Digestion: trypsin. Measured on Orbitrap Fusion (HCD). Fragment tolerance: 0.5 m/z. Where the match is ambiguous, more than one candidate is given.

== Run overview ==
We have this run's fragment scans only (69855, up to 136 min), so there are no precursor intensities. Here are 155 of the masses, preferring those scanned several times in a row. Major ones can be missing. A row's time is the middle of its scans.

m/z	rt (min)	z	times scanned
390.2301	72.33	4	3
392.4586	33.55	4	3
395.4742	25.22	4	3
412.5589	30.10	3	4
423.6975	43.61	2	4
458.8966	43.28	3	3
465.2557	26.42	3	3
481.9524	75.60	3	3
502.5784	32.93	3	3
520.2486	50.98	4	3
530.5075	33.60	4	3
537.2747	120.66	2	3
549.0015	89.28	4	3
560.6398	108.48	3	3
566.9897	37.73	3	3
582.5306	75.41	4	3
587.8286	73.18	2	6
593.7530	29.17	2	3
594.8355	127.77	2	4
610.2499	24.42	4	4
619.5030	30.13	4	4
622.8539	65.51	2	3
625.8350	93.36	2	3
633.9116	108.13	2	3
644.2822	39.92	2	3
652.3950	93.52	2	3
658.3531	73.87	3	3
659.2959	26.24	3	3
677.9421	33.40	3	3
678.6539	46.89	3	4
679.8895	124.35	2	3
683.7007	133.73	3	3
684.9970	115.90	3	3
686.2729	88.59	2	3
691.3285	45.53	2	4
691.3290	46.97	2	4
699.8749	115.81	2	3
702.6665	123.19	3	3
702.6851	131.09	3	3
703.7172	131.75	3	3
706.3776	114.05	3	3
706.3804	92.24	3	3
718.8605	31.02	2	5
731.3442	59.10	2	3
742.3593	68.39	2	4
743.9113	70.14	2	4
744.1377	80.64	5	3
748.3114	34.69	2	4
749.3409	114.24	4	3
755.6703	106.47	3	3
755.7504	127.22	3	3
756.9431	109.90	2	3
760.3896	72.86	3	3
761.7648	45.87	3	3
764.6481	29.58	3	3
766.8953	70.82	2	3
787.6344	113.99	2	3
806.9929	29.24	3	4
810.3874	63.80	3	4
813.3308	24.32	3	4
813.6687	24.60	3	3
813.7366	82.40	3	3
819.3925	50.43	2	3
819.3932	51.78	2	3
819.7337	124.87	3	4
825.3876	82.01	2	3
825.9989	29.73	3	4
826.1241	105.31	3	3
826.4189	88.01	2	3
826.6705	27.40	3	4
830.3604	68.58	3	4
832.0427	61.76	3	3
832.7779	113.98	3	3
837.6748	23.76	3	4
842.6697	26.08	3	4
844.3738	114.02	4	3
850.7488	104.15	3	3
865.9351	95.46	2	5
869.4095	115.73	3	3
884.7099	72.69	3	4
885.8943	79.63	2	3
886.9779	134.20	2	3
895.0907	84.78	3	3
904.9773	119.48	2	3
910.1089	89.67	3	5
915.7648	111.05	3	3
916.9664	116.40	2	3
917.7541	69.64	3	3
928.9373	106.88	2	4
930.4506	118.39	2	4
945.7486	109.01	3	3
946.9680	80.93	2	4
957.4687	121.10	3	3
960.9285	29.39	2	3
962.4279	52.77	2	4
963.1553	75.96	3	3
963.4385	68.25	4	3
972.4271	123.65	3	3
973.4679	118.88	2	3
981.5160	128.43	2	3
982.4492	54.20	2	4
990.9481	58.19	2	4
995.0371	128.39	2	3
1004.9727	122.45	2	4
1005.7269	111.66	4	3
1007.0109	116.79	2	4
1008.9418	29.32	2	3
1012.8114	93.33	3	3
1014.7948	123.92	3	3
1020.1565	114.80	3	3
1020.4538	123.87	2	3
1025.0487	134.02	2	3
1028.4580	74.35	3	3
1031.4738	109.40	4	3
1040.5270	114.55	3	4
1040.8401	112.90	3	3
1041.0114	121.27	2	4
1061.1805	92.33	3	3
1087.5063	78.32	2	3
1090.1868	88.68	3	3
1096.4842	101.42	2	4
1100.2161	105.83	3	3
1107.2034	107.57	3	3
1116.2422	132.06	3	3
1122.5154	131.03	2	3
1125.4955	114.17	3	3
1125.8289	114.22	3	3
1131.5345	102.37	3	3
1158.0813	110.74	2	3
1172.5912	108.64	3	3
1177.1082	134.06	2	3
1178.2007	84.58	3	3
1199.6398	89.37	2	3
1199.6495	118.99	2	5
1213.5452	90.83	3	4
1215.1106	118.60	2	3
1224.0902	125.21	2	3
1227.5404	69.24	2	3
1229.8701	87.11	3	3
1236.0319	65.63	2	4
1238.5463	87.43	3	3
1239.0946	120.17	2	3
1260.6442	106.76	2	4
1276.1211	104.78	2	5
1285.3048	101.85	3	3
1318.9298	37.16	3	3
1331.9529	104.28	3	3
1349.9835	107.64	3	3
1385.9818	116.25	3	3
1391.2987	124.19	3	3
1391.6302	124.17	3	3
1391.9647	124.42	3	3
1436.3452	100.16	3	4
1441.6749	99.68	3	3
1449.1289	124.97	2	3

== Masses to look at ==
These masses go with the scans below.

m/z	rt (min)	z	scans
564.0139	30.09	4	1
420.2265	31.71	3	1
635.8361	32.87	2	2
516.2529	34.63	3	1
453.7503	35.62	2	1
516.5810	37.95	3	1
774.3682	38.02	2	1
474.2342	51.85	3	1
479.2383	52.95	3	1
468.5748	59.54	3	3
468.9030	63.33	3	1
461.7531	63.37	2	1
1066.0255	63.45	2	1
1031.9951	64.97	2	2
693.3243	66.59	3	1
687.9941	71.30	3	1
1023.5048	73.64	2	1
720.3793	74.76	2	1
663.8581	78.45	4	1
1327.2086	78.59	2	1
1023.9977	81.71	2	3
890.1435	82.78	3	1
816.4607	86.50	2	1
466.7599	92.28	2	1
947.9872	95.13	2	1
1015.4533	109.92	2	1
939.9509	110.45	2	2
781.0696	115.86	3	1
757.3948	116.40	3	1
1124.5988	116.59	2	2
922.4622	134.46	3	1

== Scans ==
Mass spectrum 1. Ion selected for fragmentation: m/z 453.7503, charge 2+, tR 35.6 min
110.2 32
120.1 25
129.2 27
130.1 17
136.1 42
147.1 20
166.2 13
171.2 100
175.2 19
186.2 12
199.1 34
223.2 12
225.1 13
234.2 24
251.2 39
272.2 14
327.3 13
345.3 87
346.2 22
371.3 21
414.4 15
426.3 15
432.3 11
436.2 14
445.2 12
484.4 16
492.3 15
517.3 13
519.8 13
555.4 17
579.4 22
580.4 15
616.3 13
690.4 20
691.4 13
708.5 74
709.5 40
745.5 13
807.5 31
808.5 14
Ions assigned:
147.1  y1
345.3  y3
492.3  y4
579.4  y5
708.5  y6
807.5  y7
199.1  b2
129.2  y1-H2O
327.3  y3-H2O
690.4  y6-H2O
171.2  a2
120.1  F immonium
709.5  y6 iso1
808.5  y7 iso1
Putative peptide: VVESFPTK (confidence 0.99)

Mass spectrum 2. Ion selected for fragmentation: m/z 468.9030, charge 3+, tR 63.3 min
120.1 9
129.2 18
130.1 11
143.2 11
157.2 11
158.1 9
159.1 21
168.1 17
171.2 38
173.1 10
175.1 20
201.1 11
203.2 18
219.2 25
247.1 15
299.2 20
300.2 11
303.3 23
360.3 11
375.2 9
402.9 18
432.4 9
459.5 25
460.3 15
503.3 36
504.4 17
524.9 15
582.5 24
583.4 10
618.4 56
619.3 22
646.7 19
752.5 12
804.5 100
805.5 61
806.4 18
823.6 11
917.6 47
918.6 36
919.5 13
Ions assigned:
175.1  y1
303.3  y2
432.4  y3
503.3  y4
618.4  y5
804.5  y6
402.9  y6²⁺
917.6  y7
459.5  y7²⁺
524.9  y8²⁺
582.5  y9²⁺
646.7  y11²⁺
171.2  b2
157.2  y1-H2O
143.2  a2
159.1  W immonium
619.3  y5 iso1
805.5  y6 iso1
Putative peptide: IGAN(deam)MIWDAEKR (confidence 0.90)

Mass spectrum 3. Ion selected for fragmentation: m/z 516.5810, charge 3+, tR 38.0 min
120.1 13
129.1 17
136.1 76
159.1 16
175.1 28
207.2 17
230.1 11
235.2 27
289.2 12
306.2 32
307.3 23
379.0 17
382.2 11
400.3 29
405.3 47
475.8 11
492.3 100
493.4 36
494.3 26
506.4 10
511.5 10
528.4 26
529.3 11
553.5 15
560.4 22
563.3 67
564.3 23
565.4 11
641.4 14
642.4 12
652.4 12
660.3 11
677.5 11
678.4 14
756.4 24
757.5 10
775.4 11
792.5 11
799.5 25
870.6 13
Ions assigned:
175.1  y1
306.2  y2
405.3  y3
492.3  y4
563.3  y5
678.4  y6
792.5  y7
400.3  b3
528.4  b4
641.4  b5
756.4  b6
379.0  b6²⁺
870.6  b7
289.2  y2-NH3
660.3  y6-H2O
775.4  y7-NH3
382.2  b3-H2O
235.2  a2
136.1  Y immonium
529.3  b4 iso1
564.3  y5 iso1
757.5  b6 iso1
Putative peptide: YVHQLDNN(deam)ASVMR (confidence 0.90); alternatively YVHQLDN(deam)NASVMR (confidence 0.10)
The site of the modification is ambiguous.

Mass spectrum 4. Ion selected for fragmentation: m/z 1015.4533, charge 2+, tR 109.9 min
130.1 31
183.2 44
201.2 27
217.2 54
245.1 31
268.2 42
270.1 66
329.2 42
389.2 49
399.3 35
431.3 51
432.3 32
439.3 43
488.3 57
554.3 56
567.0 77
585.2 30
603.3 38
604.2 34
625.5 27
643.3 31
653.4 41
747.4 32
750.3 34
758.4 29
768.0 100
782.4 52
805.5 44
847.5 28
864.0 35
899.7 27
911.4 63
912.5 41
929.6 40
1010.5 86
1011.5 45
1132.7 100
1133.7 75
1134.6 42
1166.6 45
Ions assigned:
439.3  y3
554.3  y4
653.4  y5
782.4  y6
911.4  y7
1010.5  y8
1166.6  y10
929.6  y16²⁺
270.1  b3
488.3  b5
603.3  b6
750.3  b7
399.3  b4-H2O
585.2  b6-H2O
847.5  b8-NH3
389.2  a4
912.5  y7 iso1
1011.5  y8 iso1
Putative peptide: DGPFADFNGVVEEVDYEK (confidence 0.99)

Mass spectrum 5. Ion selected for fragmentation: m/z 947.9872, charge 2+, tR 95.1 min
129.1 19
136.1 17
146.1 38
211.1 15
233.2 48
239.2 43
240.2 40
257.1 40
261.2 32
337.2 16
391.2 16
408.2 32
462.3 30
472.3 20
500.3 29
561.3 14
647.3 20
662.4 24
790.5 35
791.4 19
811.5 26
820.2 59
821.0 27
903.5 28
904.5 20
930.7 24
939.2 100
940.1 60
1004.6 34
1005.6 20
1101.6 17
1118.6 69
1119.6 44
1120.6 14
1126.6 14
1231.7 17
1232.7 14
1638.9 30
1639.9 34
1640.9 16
Ions assigned:
391.2  y3
462.3  y4
561.3  y5
662.4  y6
790.5  y7
903.5  y8
1004.6  y9
1118.6  y10
1231.7  y11
1638.9  y14
820.2  y14²⁺
257.1  b2
1101.6  y10-NH3
239.2  b2-H2O
337.2  b3-NH3
500.3  b4-NH3
647.3  b5-NH3
939.2  precursor-H2O²⁺
136.1  Y immonium
791.4  y7 iso1
904.5  y8 iso1
1005.6  y9 iso1
1119.6  y10 iso1
1232.7  y11 iso1
1639.9  y14 iso1
Putative peptide: QQPYFLNTLQTVASER (confidence 0.99)

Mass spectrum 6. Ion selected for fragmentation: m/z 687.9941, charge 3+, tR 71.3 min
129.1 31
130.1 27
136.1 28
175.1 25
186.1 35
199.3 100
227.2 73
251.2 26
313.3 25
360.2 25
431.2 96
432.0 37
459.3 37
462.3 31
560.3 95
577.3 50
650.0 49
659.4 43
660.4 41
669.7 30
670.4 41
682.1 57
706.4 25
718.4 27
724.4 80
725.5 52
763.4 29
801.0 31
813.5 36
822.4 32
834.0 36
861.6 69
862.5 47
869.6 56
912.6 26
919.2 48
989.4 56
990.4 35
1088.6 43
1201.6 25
Ions assigned:
462.3  y4
577.3  y5
724.4  y6
861.6  y7
650.0  y17³⁺
763.4  b7
989.4  b9
1088.6  b10
1201.6  b11
669.7  b12²⁺
801.0  b14²⁺
706.4  y6-H2O
175.1  y1 or a2
682.1  precursor-H2O³⁺
862.5  y7 iso1
990.4  b9 iso1
Putative peptide: DSMRGDTPEVLHFDISSR (confidence 0.90)

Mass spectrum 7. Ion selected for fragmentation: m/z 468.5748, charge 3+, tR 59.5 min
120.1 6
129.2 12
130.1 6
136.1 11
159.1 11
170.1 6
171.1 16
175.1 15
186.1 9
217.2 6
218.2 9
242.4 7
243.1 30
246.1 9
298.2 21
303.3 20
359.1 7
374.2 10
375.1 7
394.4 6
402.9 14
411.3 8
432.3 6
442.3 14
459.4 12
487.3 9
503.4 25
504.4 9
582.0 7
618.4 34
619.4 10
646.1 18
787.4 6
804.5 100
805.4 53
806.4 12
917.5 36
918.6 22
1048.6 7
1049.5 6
Relative to scan 2, the neutral mass is about 0.98 Da lighter. Recurring here: that scan's y2, y3, y4, y5, y6, y6²⁺, y7 and y7²⁺.
Ions assigned:
175.1  y1
303.3  y2
432.3  y3
503.4  y4
618.4  y5
804.5  y6
402.9  y6²⁺
917.5  y7
459.4  y7²⁺
1048.6  y8
582.0  y9²⁺
646.1  y11²⁺
171.1  b2
242.4  b3
487.3  b5
787.4  y6-NH3
442.3  b8-H2O²⁺
159.1  W immonium
504.4  y4 iso1
619.4  y5 iso1
805.4  y6 iso1
918.6  y7 iso1
Putative peptide: IGANMIWDAEKR (confidence 0.99)

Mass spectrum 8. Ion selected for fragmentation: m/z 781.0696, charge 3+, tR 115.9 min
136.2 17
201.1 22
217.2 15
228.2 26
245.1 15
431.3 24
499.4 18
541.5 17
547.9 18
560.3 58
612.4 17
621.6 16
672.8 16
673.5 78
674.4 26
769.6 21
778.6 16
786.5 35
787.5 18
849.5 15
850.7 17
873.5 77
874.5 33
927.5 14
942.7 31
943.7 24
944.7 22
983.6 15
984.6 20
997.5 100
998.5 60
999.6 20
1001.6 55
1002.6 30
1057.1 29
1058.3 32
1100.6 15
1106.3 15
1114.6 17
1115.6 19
Ions assigned:
431.3  y4
560.3  y5
673.5  y6
786.5  y7
873.5  y8
1001.6  y9
1100.6  y10
672.8  y12²⁺
1057.1  y19²⁺
612.4  b5
997.5  b9
499.4  b9²⁺
547.9  b10²⁺
621.6  b11²⁺
778.6  b14²⁺
228.2  y2-H2O
984.6  y9-NH3
201.1  a2
769.6  b14-H2O²⁺ or y7-NH3
983.6  y18²⁺ or y9-H2O
674.4  y6 iso1
787.5  y7 iso1
874.5  y8 iso1
998.5  b9 iso1
1002.6  y9 iso1
Putative peptide: DLFVHAENAPFVQSLLENAAR (confidence 0.99)

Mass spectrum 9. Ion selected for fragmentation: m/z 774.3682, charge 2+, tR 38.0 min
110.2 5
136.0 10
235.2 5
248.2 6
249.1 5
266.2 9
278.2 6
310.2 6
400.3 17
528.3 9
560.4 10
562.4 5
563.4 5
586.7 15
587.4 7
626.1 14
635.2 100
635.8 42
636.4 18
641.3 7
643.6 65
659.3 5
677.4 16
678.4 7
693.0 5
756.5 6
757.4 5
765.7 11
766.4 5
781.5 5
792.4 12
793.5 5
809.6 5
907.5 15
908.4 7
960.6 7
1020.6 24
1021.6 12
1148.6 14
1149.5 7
The same neutral mass as scan 3, in a different charge state and at about the same time. A modification may sit on another residue here, which would move the fragments between the two sites. Recurring here: that scan's b3, b4, b5, b6, y5 and y7.
Ions assigned:
563.4  y5
677.4  y6
792.4  y7
907.5  y8
1020.6  y9
1148.6  y10
643.6  y11²⁺
693.0  y12²⁺
400.3  b3
528.3  b4
641.3  b5
756.5  b6
659.3  y6-H2O
235.2  a2
765.7  precursor-H2O²⁺
110.2  H immonium
678.4  y6 iso1
793.5  y7 iso1
908.4  y8 iso1
1021.6  y9 iso1
1149.5  y10 iso1
Putative peptide: YVHQLDN(deam)NASVMR (confidence 0.85); alternatively YVHQLDNN(deam)ASVMR (confidence 0.15)
The site of the modification is ambiguous.

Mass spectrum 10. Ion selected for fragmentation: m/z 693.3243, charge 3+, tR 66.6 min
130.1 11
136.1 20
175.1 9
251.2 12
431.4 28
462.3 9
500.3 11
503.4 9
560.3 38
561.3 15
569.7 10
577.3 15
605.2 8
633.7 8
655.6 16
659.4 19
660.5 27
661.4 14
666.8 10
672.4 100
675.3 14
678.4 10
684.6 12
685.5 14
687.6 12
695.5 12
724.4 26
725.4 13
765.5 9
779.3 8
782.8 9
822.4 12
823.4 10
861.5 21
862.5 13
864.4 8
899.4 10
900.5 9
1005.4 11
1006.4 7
Against scan 6, this peptide measures about 15.99 Da heavier. The peaks in common include that scan's y4, y5, y6 and y7. Shifted by that mass: that scan's b7 to 779.3, b9 to 1005.4.
Ions assigned:
462.3  y4
577.3  y5
724.4  y6
861.5  y7
431.4  y7²⁺
678.4  b6
779.3  b7
1005.4  b9
503.4  b9²⁺
560.3  y5-NH3
175.1  y1 or a2
687.6  precursor-H2O³⁺
561.3  y5-NH3 iso1
725.4  y6 iso1
862.5  y7 iso1
1006.4  b9 iso1
Putative peptide: DSM(ox)RGDTPEVLHFDISSR (confidence 0.90)

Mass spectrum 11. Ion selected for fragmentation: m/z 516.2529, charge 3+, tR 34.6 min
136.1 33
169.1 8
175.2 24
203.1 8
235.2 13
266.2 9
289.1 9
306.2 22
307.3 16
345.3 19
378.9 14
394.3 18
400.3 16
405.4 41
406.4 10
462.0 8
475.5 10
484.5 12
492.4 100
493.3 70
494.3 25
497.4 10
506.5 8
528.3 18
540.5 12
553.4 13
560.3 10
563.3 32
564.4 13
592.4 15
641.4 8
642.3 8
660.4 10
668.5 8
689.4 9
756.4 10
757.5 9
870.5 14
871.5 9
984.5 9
Against scan 3, the neutral mass is about 0.98 Da lighter. Shared peaks include scan 3's b6, b6²⁺, b7, y1, y2, y3, y4 and y5.
Ions assigned:
175.2  y1
306.2  y2
405.4  y3
203.1  y3²⁺
492.4  y4
563.3  y5
462.0  y12³⁺
400.3  b3
641.4  b5
756.4  b6
378.9  b6²⁺
870.5  b7
984.5  b8
289.1  y2-NH3
660.4  y6-NH3
235.2  a2
528.3  b4 or b9²⁺
136.1  Y immonium
406.4  y3 iso1
564.4  y5 iso1
871.5  b7 iso1
Putative peptide: YVHQLDNNASVMR (confidence 0.99)

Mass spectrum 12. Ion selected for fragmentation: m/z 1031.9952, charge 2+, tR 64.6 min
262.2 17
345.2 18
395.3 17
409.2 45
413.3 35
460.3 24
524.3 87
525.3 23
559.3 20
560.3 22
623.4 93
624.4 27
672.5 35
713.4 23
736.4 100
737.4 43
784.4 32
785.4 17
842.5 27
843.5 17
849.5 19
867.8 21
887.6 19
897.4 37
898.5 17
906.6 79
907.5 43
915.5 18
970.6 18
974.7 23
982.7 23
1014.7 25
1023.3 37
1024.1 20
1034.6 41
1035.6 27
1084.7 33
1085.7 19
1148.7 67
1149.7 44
Ions assigned:
262.2  y2
409.2  y3
524.3  y4
623.4  y5
736.4  y6
849.5  y7
906.6  y8
1034.6  y9
1148.7  y10
867.8  y16²⁺
915.5  b11
413.3  b6-H2O
713.4  b9-H2O
784.4  b10-H2O
1023.3  precursor-H2O²⁺
525.3  y4 iso1
624.4  y5 iso1
737.4  y6 iso1
785.4  b10-H2O iso1
907.5  y8 iso1
1035.6  y9 iso1
1149.7  y10 iso1
Putative peptide: GGGTGTN(deam)GQALNQGIIVDM(ox)SR (confidence 0.95)

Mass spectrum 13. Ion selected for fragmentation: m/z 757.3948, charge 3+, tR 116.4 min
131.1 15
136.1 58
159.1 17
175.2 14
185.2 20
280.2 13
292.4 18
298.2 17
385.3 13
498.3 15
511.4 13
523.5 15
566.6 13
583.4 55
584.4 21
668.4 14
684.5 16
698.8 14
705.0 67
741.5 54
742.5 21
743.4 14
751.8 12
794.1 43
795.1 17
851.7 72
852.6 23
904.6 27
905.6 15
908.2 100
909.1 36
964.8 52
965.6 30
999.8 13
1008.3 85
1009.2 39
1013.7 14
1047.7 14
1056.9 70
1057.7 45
Ions assigned:
175.2  y1
385.3  y3
583.4  y5
292.4  y5²⁺
741.5  y7
904.6  y8
851.7  y15²⁺
908.2  y16²⁺
964.8  y17²⁺
1008.3  y18²⁺
1056.9  y19²⁺
159.1  b2
1047.7  y19-H2O²⁺
131.1  a2
684.5  y6 or b7
794.1  y14²⁺ or b15²⁺
751.8  precursor-H2O³⁺
136.1  Y immonium
584.4  y5 iso1
742.5  y7 iso1
905.6  y8 iso1
Putative peptide: ASPSLLDGIVVEYYGTPTPLR and a sodium ion in place of a proton (+21.982 Da), position not fixed by the fragments (confidence 0.90)

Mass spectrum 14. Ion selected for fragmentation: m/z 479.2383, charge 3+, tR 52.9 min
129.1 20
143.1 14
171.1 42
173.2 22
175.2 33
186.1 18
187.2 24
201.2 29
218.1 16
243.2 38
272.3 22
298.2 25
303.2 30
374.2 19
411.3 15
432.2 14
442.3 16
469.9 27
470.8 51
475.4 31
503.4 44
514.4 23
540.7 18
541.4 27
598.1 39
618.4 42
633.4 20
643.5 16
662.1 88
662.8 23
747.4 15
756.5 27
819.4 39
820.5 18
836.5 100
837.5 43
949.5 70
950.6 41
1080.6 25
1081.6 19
Relative to scan 7, the neutral mass is about 31.99 Da heavier. Shared peaks include that scan's b2, y1, y2, y3, y4 and y5. Shifted by that mass, divided by the ion's charge: that scan's y6 to 836.5, y7 to 949.5, y7²⁺ to 475.4, y8 to 1080.6, y9²⁺ to 598.1.
Ions assigned:
175.2  y1
303.2  y2
432.2  y3
503.4  y4
618.4  y5
836.5  y6
949.5  y7
475.4  y7²⁺
1080.6  y8
540.7  y8²⁺
598.1  y9²⁺
633.4  y10²⁺
662.1  y11²⁺
171.1  b2
143.1  a2
837.5  y6 iso1
950.6  y7 iso1
1081.6  y8 iso1
Putative peptide: IGANMIW(diox)DAEKR (confidence 0.90)

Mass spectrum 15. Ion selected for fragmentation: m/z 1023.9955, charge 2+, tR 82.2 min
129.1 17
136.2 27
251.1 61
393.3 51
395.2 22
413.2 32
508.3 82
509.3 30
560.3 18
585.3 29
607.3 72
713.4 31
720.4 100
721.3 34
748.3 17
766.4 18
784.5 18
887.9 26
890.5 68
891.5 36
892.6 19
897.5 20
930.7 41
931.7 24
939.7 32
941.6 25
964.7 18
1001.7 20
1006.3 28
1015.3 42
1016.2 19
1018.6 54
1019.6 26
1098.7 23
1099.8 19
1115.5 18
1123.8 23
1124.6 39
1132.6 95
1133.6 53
Compared with scan 12, the neutral mass is about 16.00 Da lighter. Shifted by that mass: scan 12's y3 to 393.3, y4 to 508.3, y5 to 607.3, y6 to 720.4, y8 to 890.5.
Ions assigned:
393.3  y3
508.3  y4
607.3  y5
720.4  y6
890.5  y8
1018.6  y9
1132.6  y10
887.9  y17²⁺
1115.5  y10-NH3
413.2  b6-H2O
585.3  b8-H2O
713.4  b9-H2O
784.5  b10-H2O
897.5  b11-H2O
1015.3  precursor-H2O²⁺
509.3  y4 iso1
721.3  y6 iso1
891.5  y8 iso1
1019.6  y9 iso1
1133.6  y10 iso1
Putative peptide: GGGTGTN(deam)GQALNQGIIVDMSR (confidence 0.75); alternatively GGGTGTNGQALN(deam)QGIIVDMSR (confidence 0.10); alternatively GGGTGTNGQ(deam)ALNQGIIVDMSR (confidence 0.05)
The site of the modification is ambiguous.

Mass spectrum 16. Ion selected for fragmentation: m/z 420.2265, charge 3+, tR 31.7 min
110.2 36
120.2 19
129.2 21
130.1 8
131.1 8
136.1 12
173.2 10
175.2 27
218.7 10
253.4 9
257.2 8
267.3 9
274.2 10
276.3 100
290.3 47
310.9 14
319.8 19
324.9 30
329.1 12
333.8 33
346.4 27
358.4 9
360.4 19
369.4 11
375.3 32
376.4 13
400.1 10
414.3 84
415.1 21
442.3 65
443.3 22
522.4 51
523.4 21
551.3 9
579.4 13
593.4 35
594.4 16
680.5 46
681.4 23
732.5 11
Ions assigned:
175.2  y1
274.2  y2
375.3  y3
522.4  y4
593.4  y5
680.5  y6
329.1  b3
442.3  b4
579.4  b5
290.3  b5²⁺
333.8  b6²⁺
369.4  b7²⁺
257.2  y2-NH3
324.9  b6-H2O²⁺
360.4  b7-H2O²⁺
414.3  precursor-H2O³⁺
110.2  H immonium
120.2  F immonium
443.3  b4 iso1
523.4  y4 iso1
594.4  y5 iso1
681.4  y6 iso1
Putative peptide: N(deam)RGLHSAFTVR (confidence 0.95)

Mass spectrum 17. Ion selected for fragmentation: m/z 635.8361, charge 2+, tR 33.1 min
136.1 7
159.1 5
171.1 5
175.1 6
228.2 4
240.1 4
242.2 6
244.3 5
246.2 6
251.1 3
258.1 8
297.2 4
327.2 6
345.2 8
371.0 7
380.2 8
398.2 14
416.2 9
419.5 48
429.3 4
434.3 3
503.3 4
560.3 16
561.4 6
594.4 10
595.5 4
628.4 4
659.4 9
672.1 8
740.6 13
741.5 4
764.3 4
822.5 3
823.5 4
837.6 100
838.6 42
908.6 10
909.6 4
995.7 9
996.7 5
Ions assigned:
244.3  y2
429.3  y4
740.6  y7
371.0  y7²⁺
837.6  y8
419.5  y8²⁺
908.6  y9
995.7  y10
175.1  b2
434.3  b5
628.4  b7
258.1  b3-H2O
345.2  b4-H2O
416.2  b5-H2O
503.3  a6
741.5  y7 iso1
838.6  y8 iso1
909.6  y9 iso1
996.7  y10 iso1
Putative peptide: SSTSAPPTLGQPK (confidence 0.99)

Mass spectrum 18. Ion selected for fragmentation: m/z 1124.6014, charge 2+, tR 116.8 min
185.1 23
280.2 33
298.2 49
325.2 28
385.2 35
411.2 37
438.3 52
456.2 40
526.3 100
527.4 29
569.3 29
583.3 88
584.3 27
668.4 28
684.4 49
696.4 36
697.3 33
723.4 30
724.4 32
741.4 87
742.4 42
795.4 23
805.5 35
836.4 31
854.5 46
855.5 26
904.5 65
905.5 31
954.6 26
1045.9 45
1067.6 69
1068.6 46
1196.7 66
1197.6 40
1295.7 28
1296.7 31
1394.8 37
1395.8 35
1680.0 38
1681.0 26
Against scan 13, this peptide measures about 21.97 Da lighter. Shared peaks include that scan's y3, y5 and y8. Moved by the same mass, divided by the ion's charge: scan 13's y19²⁺ to 1045.9.
Ions assigned:
385.2  y3
583.3  y5
904.5  y8
1067.6  y9
1196.7  y10
1295.7  y11
1394.8  y12
1680.0  y15
1045.9  y19²⁺
456.2  b5
569.3  b6
854.5  b9
325.2  b4-H2O
438.3  b5-H2O
723.4  b8-H2O
836.4  b9-H2O
684.4  y6 or b7
741.4  y7 or b8
584.3  y5 iso1
855.5  b9 iso1
905.5  y8 iso1
1068.6  y9 iso1
1197.6  y10 iso1
1395.8  y12 iso1
1681.0  y15 iso1
Putative peptide: ASPSLLDGIVVEYYGTPTPLR (confidence 0.99)

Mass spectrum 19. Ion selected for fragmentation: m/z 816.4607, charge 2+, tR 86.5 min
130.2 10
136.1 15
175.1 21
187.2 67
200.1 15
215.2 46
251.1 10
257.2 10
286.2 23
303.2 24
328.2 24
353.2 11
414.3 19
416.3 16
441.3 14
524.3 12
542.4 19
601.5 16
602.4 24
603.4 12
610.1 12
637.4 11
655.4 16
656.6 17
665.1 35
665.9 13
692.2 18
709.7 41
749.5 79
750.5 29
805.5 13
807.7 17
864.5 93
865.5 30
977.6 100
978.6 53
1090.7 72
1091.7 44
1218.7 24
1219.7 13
Ions assigned:
175.1  y1
303.2  y2
416.3  y3
602.4  y5
749.5  y6
864.5  y7
977.6  y8
1090.7  y9
1218.7  y10
610.1  y10²⁺
709.7  y12²⁺
215.2  b2
286.2  b3
414.3  b4
542.4  b5
655.4  b6
665.1  y11-H2O²⁺
524.3  b5-H2O
637.4  b6-H2O
187.2  a2
807.7  precursor-H2O²⁺
603.4  y5 iso1
865.5  y7 iso1
978.6  y8 iso1
1091.7  y9 iso1
1219.7  y10 iso1
Putative peptide: TLAQQLIDFGEIKR (confidence 0.99)

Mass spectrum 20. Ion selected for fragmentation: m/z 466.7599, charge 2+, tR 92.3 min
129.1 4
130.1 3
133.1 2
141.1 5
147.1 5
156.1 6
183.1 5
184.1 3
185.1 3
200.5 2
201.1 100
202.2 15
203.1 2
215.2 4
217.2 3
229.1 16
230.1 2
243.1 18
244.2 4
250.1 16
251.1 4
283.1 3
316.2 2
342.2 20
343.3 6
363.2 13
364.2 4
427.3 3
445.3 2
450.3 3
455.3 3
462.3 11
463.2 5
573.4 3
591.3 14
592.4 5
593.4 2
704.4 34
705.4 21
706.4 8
Ions assigned:
147.1  y1
250.1  y2
363.2  y3
462.3  y4
591.3  y5
704.4  y6
229.1  b2
342.2  b3
129.1  y1-H2O
445.3  y4-NH3
573.4  y5-H2O
201.1  a2
364.2  y3 iso1
592.4  y5 iso1
Putative peptide: DILEVICK (confidence 0.90)

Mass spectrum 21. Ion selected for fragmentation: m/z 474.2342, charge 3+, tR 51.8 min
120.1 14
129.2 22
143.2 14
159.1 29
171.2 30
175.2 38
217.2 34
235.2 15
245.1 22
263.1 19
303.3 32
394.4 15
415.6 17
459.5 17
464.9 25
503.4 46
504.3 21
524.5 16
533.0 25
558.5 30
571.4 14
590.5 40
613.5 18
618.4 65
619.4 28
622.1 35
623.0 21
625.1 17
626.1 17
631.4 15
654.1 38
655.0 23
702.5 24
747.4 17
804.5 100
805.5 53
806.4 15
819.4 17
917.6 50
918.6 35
Compared with scan 2, the neutral mass is about 15.99 Da heavier. Shared peaks include that scan's b2, y1, y2, y4, y5, y6, y7 and y7²⁺. Shifted by that mass, divided by the ion's charge: scan 2's y8²⁺ to 533.0, y9²⁺ to 590.5.
Ions assigned:
175.2  y1
303.3  y2
503.4  y4
618.4  y5
804.5  y6
917.6  y7
459.5  y7²⁺
533.0  y8²⁺
590.5  y9²⁺
626.1  y10²⁺
654.1  y11²⁺
171.2  b2
143.2  a2
159.1  W immonium
619.4  y5 iso1
805.5  y6 iso1
918.6  y7 iso1
Putative peptide: IGAN(deam)M(ox)IWDAEKR (confidence 0.95)

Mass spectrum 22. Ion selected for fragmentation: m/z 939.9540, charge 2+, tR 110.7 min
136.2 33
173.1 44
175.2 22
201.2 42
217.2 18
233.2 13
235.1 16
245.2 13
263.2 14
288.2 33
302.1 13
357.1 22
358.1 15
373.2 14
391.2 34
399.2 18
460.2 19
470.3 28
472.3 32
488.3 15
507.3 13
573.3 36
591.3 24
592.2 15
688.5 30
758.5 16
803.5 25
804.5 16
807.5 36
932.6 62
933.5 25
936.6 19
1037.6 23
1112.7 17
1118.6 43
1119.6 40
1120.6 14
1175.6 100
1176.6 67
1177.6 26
Ions assigned:
175.2  y1
288.2  y2
472.3  y4
688.5  y6
803.5  y7
932.6  y8
1118.6  y9
1175.6  y10
201.2  b2
302.1  b3
488.3  b5
591.3  b6
399.2  b4-H2O
470.3  b5-H2O
573.3  b6-H2O
173.1  a2
804.5  y7 iso1
933.5  y8 iso1
1176.6  y10 iso1
Putative peptide: SITDACIGWEDTDALLR (confidence 0.90)

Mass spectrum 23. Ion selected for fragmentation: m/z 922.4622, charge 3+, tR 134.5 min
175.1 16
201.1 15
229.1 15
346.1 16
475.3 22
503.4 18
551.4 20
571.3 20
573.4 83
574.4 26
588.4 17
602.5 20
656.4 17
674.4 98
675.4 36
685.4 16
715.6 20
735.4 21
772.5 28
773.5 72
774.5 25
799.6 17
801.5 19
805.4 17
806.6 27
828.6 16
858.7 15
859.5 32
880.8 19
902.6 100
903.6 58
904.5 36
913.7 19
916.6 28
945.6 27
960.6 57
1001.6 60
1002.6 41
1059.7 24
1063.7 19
Ions assigned: -
Putative peptide: none found

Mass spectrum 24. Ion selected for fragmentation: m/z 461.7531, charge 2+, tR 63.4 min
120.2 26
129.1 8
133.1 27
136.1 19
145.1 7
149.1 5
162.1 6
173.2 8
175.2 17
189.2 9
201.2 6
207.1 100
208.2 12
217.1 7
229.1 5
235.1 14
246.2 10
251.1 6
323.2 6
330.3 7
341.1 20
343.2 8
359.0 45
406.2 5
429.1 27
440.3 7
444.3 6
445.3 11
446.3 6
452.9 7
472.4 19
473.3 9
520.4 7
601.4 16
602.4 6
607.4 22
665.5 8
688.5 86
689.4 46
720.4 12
Ions assigned:
175.2  y1
246.2  y2
472.4  y4
601.4  y5
688.5  y6
235.1  b2
229.1  y2-NH3
217.1  b2-H2O
207.1  a2
720.4  a7
452.9  precursor-H2O²⁺
120.2  F immonium
602.4  y5 iso1
689.4  y6 iso1
Putative peptide: SFSELLAR (confidence 0.99)

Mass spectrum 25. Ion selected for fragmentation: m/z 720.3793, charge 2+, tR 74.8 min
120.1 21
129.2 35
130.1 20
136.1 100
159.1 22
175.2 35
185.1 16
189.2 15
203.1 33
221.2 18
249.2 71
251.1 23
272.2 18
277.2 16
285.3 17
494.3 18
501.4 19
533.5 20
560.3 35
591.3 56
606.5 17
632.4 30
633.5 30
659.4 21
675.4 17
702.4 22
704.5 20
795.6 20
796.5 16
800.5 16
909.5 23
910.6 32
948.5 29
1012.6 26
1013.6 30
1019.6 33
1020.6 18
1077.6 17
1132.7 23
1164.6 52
Ions assigned:
120.1  y1
221.2  y2
606.5  y6
800.5  y8
285.3  b3
1019.6  b10
1132.7  b11
129.2  a2
1020.6  b10 iso1
Putative peptide: GVQELLGHANLSTT (confidence 0.99)

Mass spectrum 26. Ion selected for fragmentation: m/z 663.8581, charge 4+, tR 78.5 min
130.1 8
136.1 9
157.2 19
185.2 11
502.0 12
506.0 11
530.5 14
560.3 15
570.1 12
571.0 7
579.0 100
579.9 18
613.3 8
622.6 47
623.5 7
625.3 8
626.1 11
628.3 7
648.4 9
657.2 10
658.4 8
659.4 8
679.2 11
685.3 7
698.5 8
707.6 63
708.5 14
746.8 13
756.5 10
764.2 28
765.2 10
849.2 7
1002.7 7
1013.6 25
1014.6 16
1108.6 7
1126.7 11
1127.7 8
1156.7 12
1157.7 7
Ions assigned:
1002.7  y9
502.0  y9²⁺
530.5  y10²⁺
1156.7  y11
579.0  y11²⁺
622.6  y12²⁺
679.2  y13²⁺
707.6  y14²⁺
764.2  y15²⁺
849.2  y17²⁺
746.8  y23³⁺
185.2  b2
1013.6  b12
1126.7  b13
130.1  y1-NH3
698.5  y14-H2O²⁺
1108.6  b13-H2O
157.2  a2
659.4  precursor-H2O⁴⁺
1014.6  b12 iso1
1127.7  b13 iso1
1157.7  y11 iso1
Putative peptide: AIGSSPLGSGEGLLGLSPGPNGHSHLLK (confidence 0.99)

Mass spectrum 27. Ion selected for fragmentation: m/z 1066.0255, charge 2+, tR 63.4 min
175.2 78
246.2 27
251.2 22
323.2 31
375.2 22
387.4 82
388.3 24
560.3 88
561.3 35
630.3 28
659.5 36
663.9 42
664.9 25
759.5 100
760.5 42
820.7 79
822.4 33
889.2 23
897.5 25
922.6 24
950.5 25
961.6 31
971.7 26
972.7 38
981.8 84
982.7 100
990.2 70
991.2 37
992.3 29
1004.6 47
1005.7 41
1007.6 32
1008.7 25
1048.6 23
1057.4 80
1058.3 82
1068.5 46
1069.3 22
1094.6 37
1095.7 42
Ions assigned:
175.2  y1
387.4  y3
630.3  y5
759.5  y6
663.9  y11²⁺
820.7  y14²⁺
961.6  b8
659.5  b6-NH3
1057.4  precursor-H2O²⁺
388.3  y3 iso1
760.5  y6 iso1
Putative peptide: SQFEALERPQADEQDIVR (confidence 0.90)

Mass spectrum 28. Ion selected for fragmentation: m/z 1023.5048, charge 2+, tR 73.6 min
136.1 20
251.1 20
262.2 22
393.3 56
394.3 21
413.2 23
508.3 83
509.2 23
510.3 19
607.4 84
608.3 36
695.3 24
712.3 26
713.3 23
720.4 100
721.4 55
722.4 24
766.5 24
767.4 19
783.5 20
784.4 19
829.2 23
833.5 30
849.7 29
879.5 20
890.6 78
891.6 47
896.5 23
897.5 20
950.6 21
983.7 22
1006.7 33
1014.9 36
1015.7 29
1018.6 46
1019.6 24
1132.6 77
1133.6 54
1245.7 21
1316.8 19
Ions assigned:
262.2  y2
393.3  y3
508.3  y4
607.4  y5
720.4  y6
833.5  y7
890.6  y8
1018.6  y9
1132.6  y10
1245.7  y11
1316.8  y12
413.2  b6-H2O
712.3  b9-H2O
783.5  b10-H2O
896.5  b11-H2O
1014.9  precursor-H2O²⁺
394.3  y3 iso1
509.2  y4 iso1
608.3  y5 iso1
721.4  y6 iso1
891.6  y8 iso1
1019.6  y9 iso1
1133.6  y10 iso1
Putative peptide: GGGTGTNGQALNQGIIVDMSR (confidence 0.99)

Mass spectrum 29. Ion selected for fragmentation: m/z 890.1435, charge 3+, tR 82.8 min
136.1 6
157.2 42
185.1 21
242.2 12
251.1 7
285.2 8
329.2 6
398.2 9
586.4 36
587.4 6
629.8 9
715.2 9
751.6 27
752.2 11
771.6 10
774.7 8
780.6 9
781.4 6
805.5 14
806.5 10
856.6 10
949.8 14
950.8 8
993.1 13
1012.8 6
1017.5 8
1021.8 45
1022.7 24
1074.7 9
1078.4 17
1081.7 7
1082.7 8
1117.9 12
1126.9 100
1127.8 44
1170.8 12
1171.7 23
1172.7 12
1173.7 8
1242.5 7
Ions assigned:
715.2  y14²⁺
949.8  y19²⁺
1021.8  y21²⁺
1078.4  y22²⁺
1126.9  y23²⁺
1170.8  y24²⁺
185.1  b2
242.2  b3
329.2  b4
805.5  b18²⁺
398.2  b5-H2O
157.2  a2
752.2  y23³⁺ or b9-H2O
Putative peptide: AIGSSPLGSGEGLLGLSP(ox)GPNGHSHLLK (confidence 0.30)

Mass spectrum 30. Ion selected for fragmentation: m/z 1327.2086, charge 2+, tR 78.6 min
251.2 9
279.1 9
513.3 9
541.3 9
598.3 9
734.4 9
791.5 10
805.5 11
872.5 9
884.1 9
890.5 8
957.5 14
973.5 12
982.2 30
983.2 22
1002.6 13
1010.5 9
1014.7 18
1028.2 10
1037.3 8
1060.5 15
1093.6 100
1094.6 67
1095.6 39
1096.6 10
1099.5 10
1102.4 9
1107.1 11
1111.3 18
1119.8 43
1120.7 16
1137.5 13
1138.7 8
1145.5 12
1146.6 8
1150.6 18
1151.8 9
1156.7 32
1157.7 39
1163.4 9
Ions assigned:
734.4  y6
791.5  y7
1060.5  y10
1157.7  y11
1014.7  y21²⁺
1119.8  y23²⁺
1163.4  y24²⁺
513.3  b6
598.3  a7
Putative peptide: AIGSSPLGSGEGLLGLSPGPN(deam)GHSHLLK (confidence 0.50); alternatively AIGSSPLGSGEGLLGLSPGPNGHSHLLK selected as M+1 (confidence 0.40)
Deamidation and a 13C precursor both add about 1 Da.

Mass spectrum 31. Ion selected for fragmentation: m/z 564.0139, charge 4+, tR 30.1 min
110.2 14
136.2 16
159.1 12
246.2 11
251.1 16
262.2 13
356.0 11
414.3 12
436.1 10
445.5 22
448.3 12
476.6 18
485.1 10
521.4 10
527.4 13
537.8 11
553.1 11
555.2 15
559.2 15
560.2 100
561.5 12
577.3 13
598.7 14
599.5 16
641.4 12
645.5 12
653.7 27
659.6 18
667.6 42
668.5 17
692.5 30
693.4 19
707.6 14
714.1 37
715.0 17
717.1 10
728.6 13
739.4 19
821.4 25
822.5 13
Ions assigned:
262.2  y2
448.3  y4
577.3  y5
692.5  y6
821.4  y7
645.5  y11²⁺
714.1  y12²⁺
476.6  y12³⁺
414.3  b4
527.4  b5
641.4  b6
728.6  b7
667.6  b12²⁺
717.1  b13²⁺
110.2  H immonium
822.5  y7 iso1
Putative peptide: RVSALNSVHCEHVEDEGESR (confidence 0.90)

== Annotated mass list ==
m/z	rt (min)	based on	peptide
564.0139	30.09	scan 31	RVSALNSVHCEHVEDEGESR
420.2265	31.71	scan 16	N(deam)RGLHSAFTVR
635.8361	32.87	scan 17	SSTSAPPTLGQPK
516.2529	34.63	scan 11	YVHQLDNNASVMR
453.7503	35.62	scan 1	VVESFPTK
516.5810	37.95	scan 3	YVHQLDNN(deam)ASVMR (site uncertain)
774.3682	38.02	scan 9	YVHQLDN(deam)NASVMR (site uncertain)
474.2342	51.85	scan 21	IGAN(deam)M(ox)IWDAEKR
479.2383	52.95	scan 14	IGANMIW(diox)DAEKR
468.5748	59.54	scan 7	IGANMIWDAEKR
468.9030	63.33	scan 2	IGAN(deam)MIWDAEKR
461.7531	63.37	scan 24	SFSELLAR
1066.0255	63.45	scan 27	SQFEALERPQADEQDIVR
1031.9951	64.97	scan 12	GGGTGTN(deam)GQALNQGIIVDM(ox)SR
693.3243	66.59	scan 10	DSM(ox)RGDTPEVLHFDISSR
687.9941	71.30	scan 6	DSMRGDTPEVLHFDISSR
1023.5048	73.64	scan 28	GGGTGTNGQALNQGIIVDMSR
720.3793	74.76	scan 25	GVQELLGHANLSTT
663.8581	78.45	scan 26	AIGSSPLGSGEGLLGLSPGPNGHSHLLK
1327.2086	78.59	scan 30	AIGSSPLGSGEGLLGLSPGPN(deam)GHSHLLK (uncertain)
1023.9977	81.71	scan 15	GGGTGTN(deam)GQALNQGIIVDMSR (site uncertain)
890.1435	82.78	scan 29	AIGSSPLGSGEGLLGLSP(ox)GPNGHSHLLK (only a guess)
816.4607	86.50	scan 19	TLAQQLIDFGEIKR
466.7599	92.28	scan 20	DILEVICK
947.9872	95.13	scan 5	QQPYFLNTLQTVASER
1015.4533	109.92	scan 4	DGPFADFNGVVEEVDYEK
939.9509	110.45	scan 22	SITDACIGWEDTDALLR
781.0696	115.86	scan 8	DLFVHAENAPFVQSLLENAAR
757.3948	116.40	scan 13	ASPSLLDGIVVEYYGTPTPLR and a sodium ion in place of a proton (+21.982 Da), position not fixed by the fragments
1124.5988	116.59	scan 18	ASPSLLDGIVVEYYGTPTPLR
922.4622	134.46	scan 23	unknown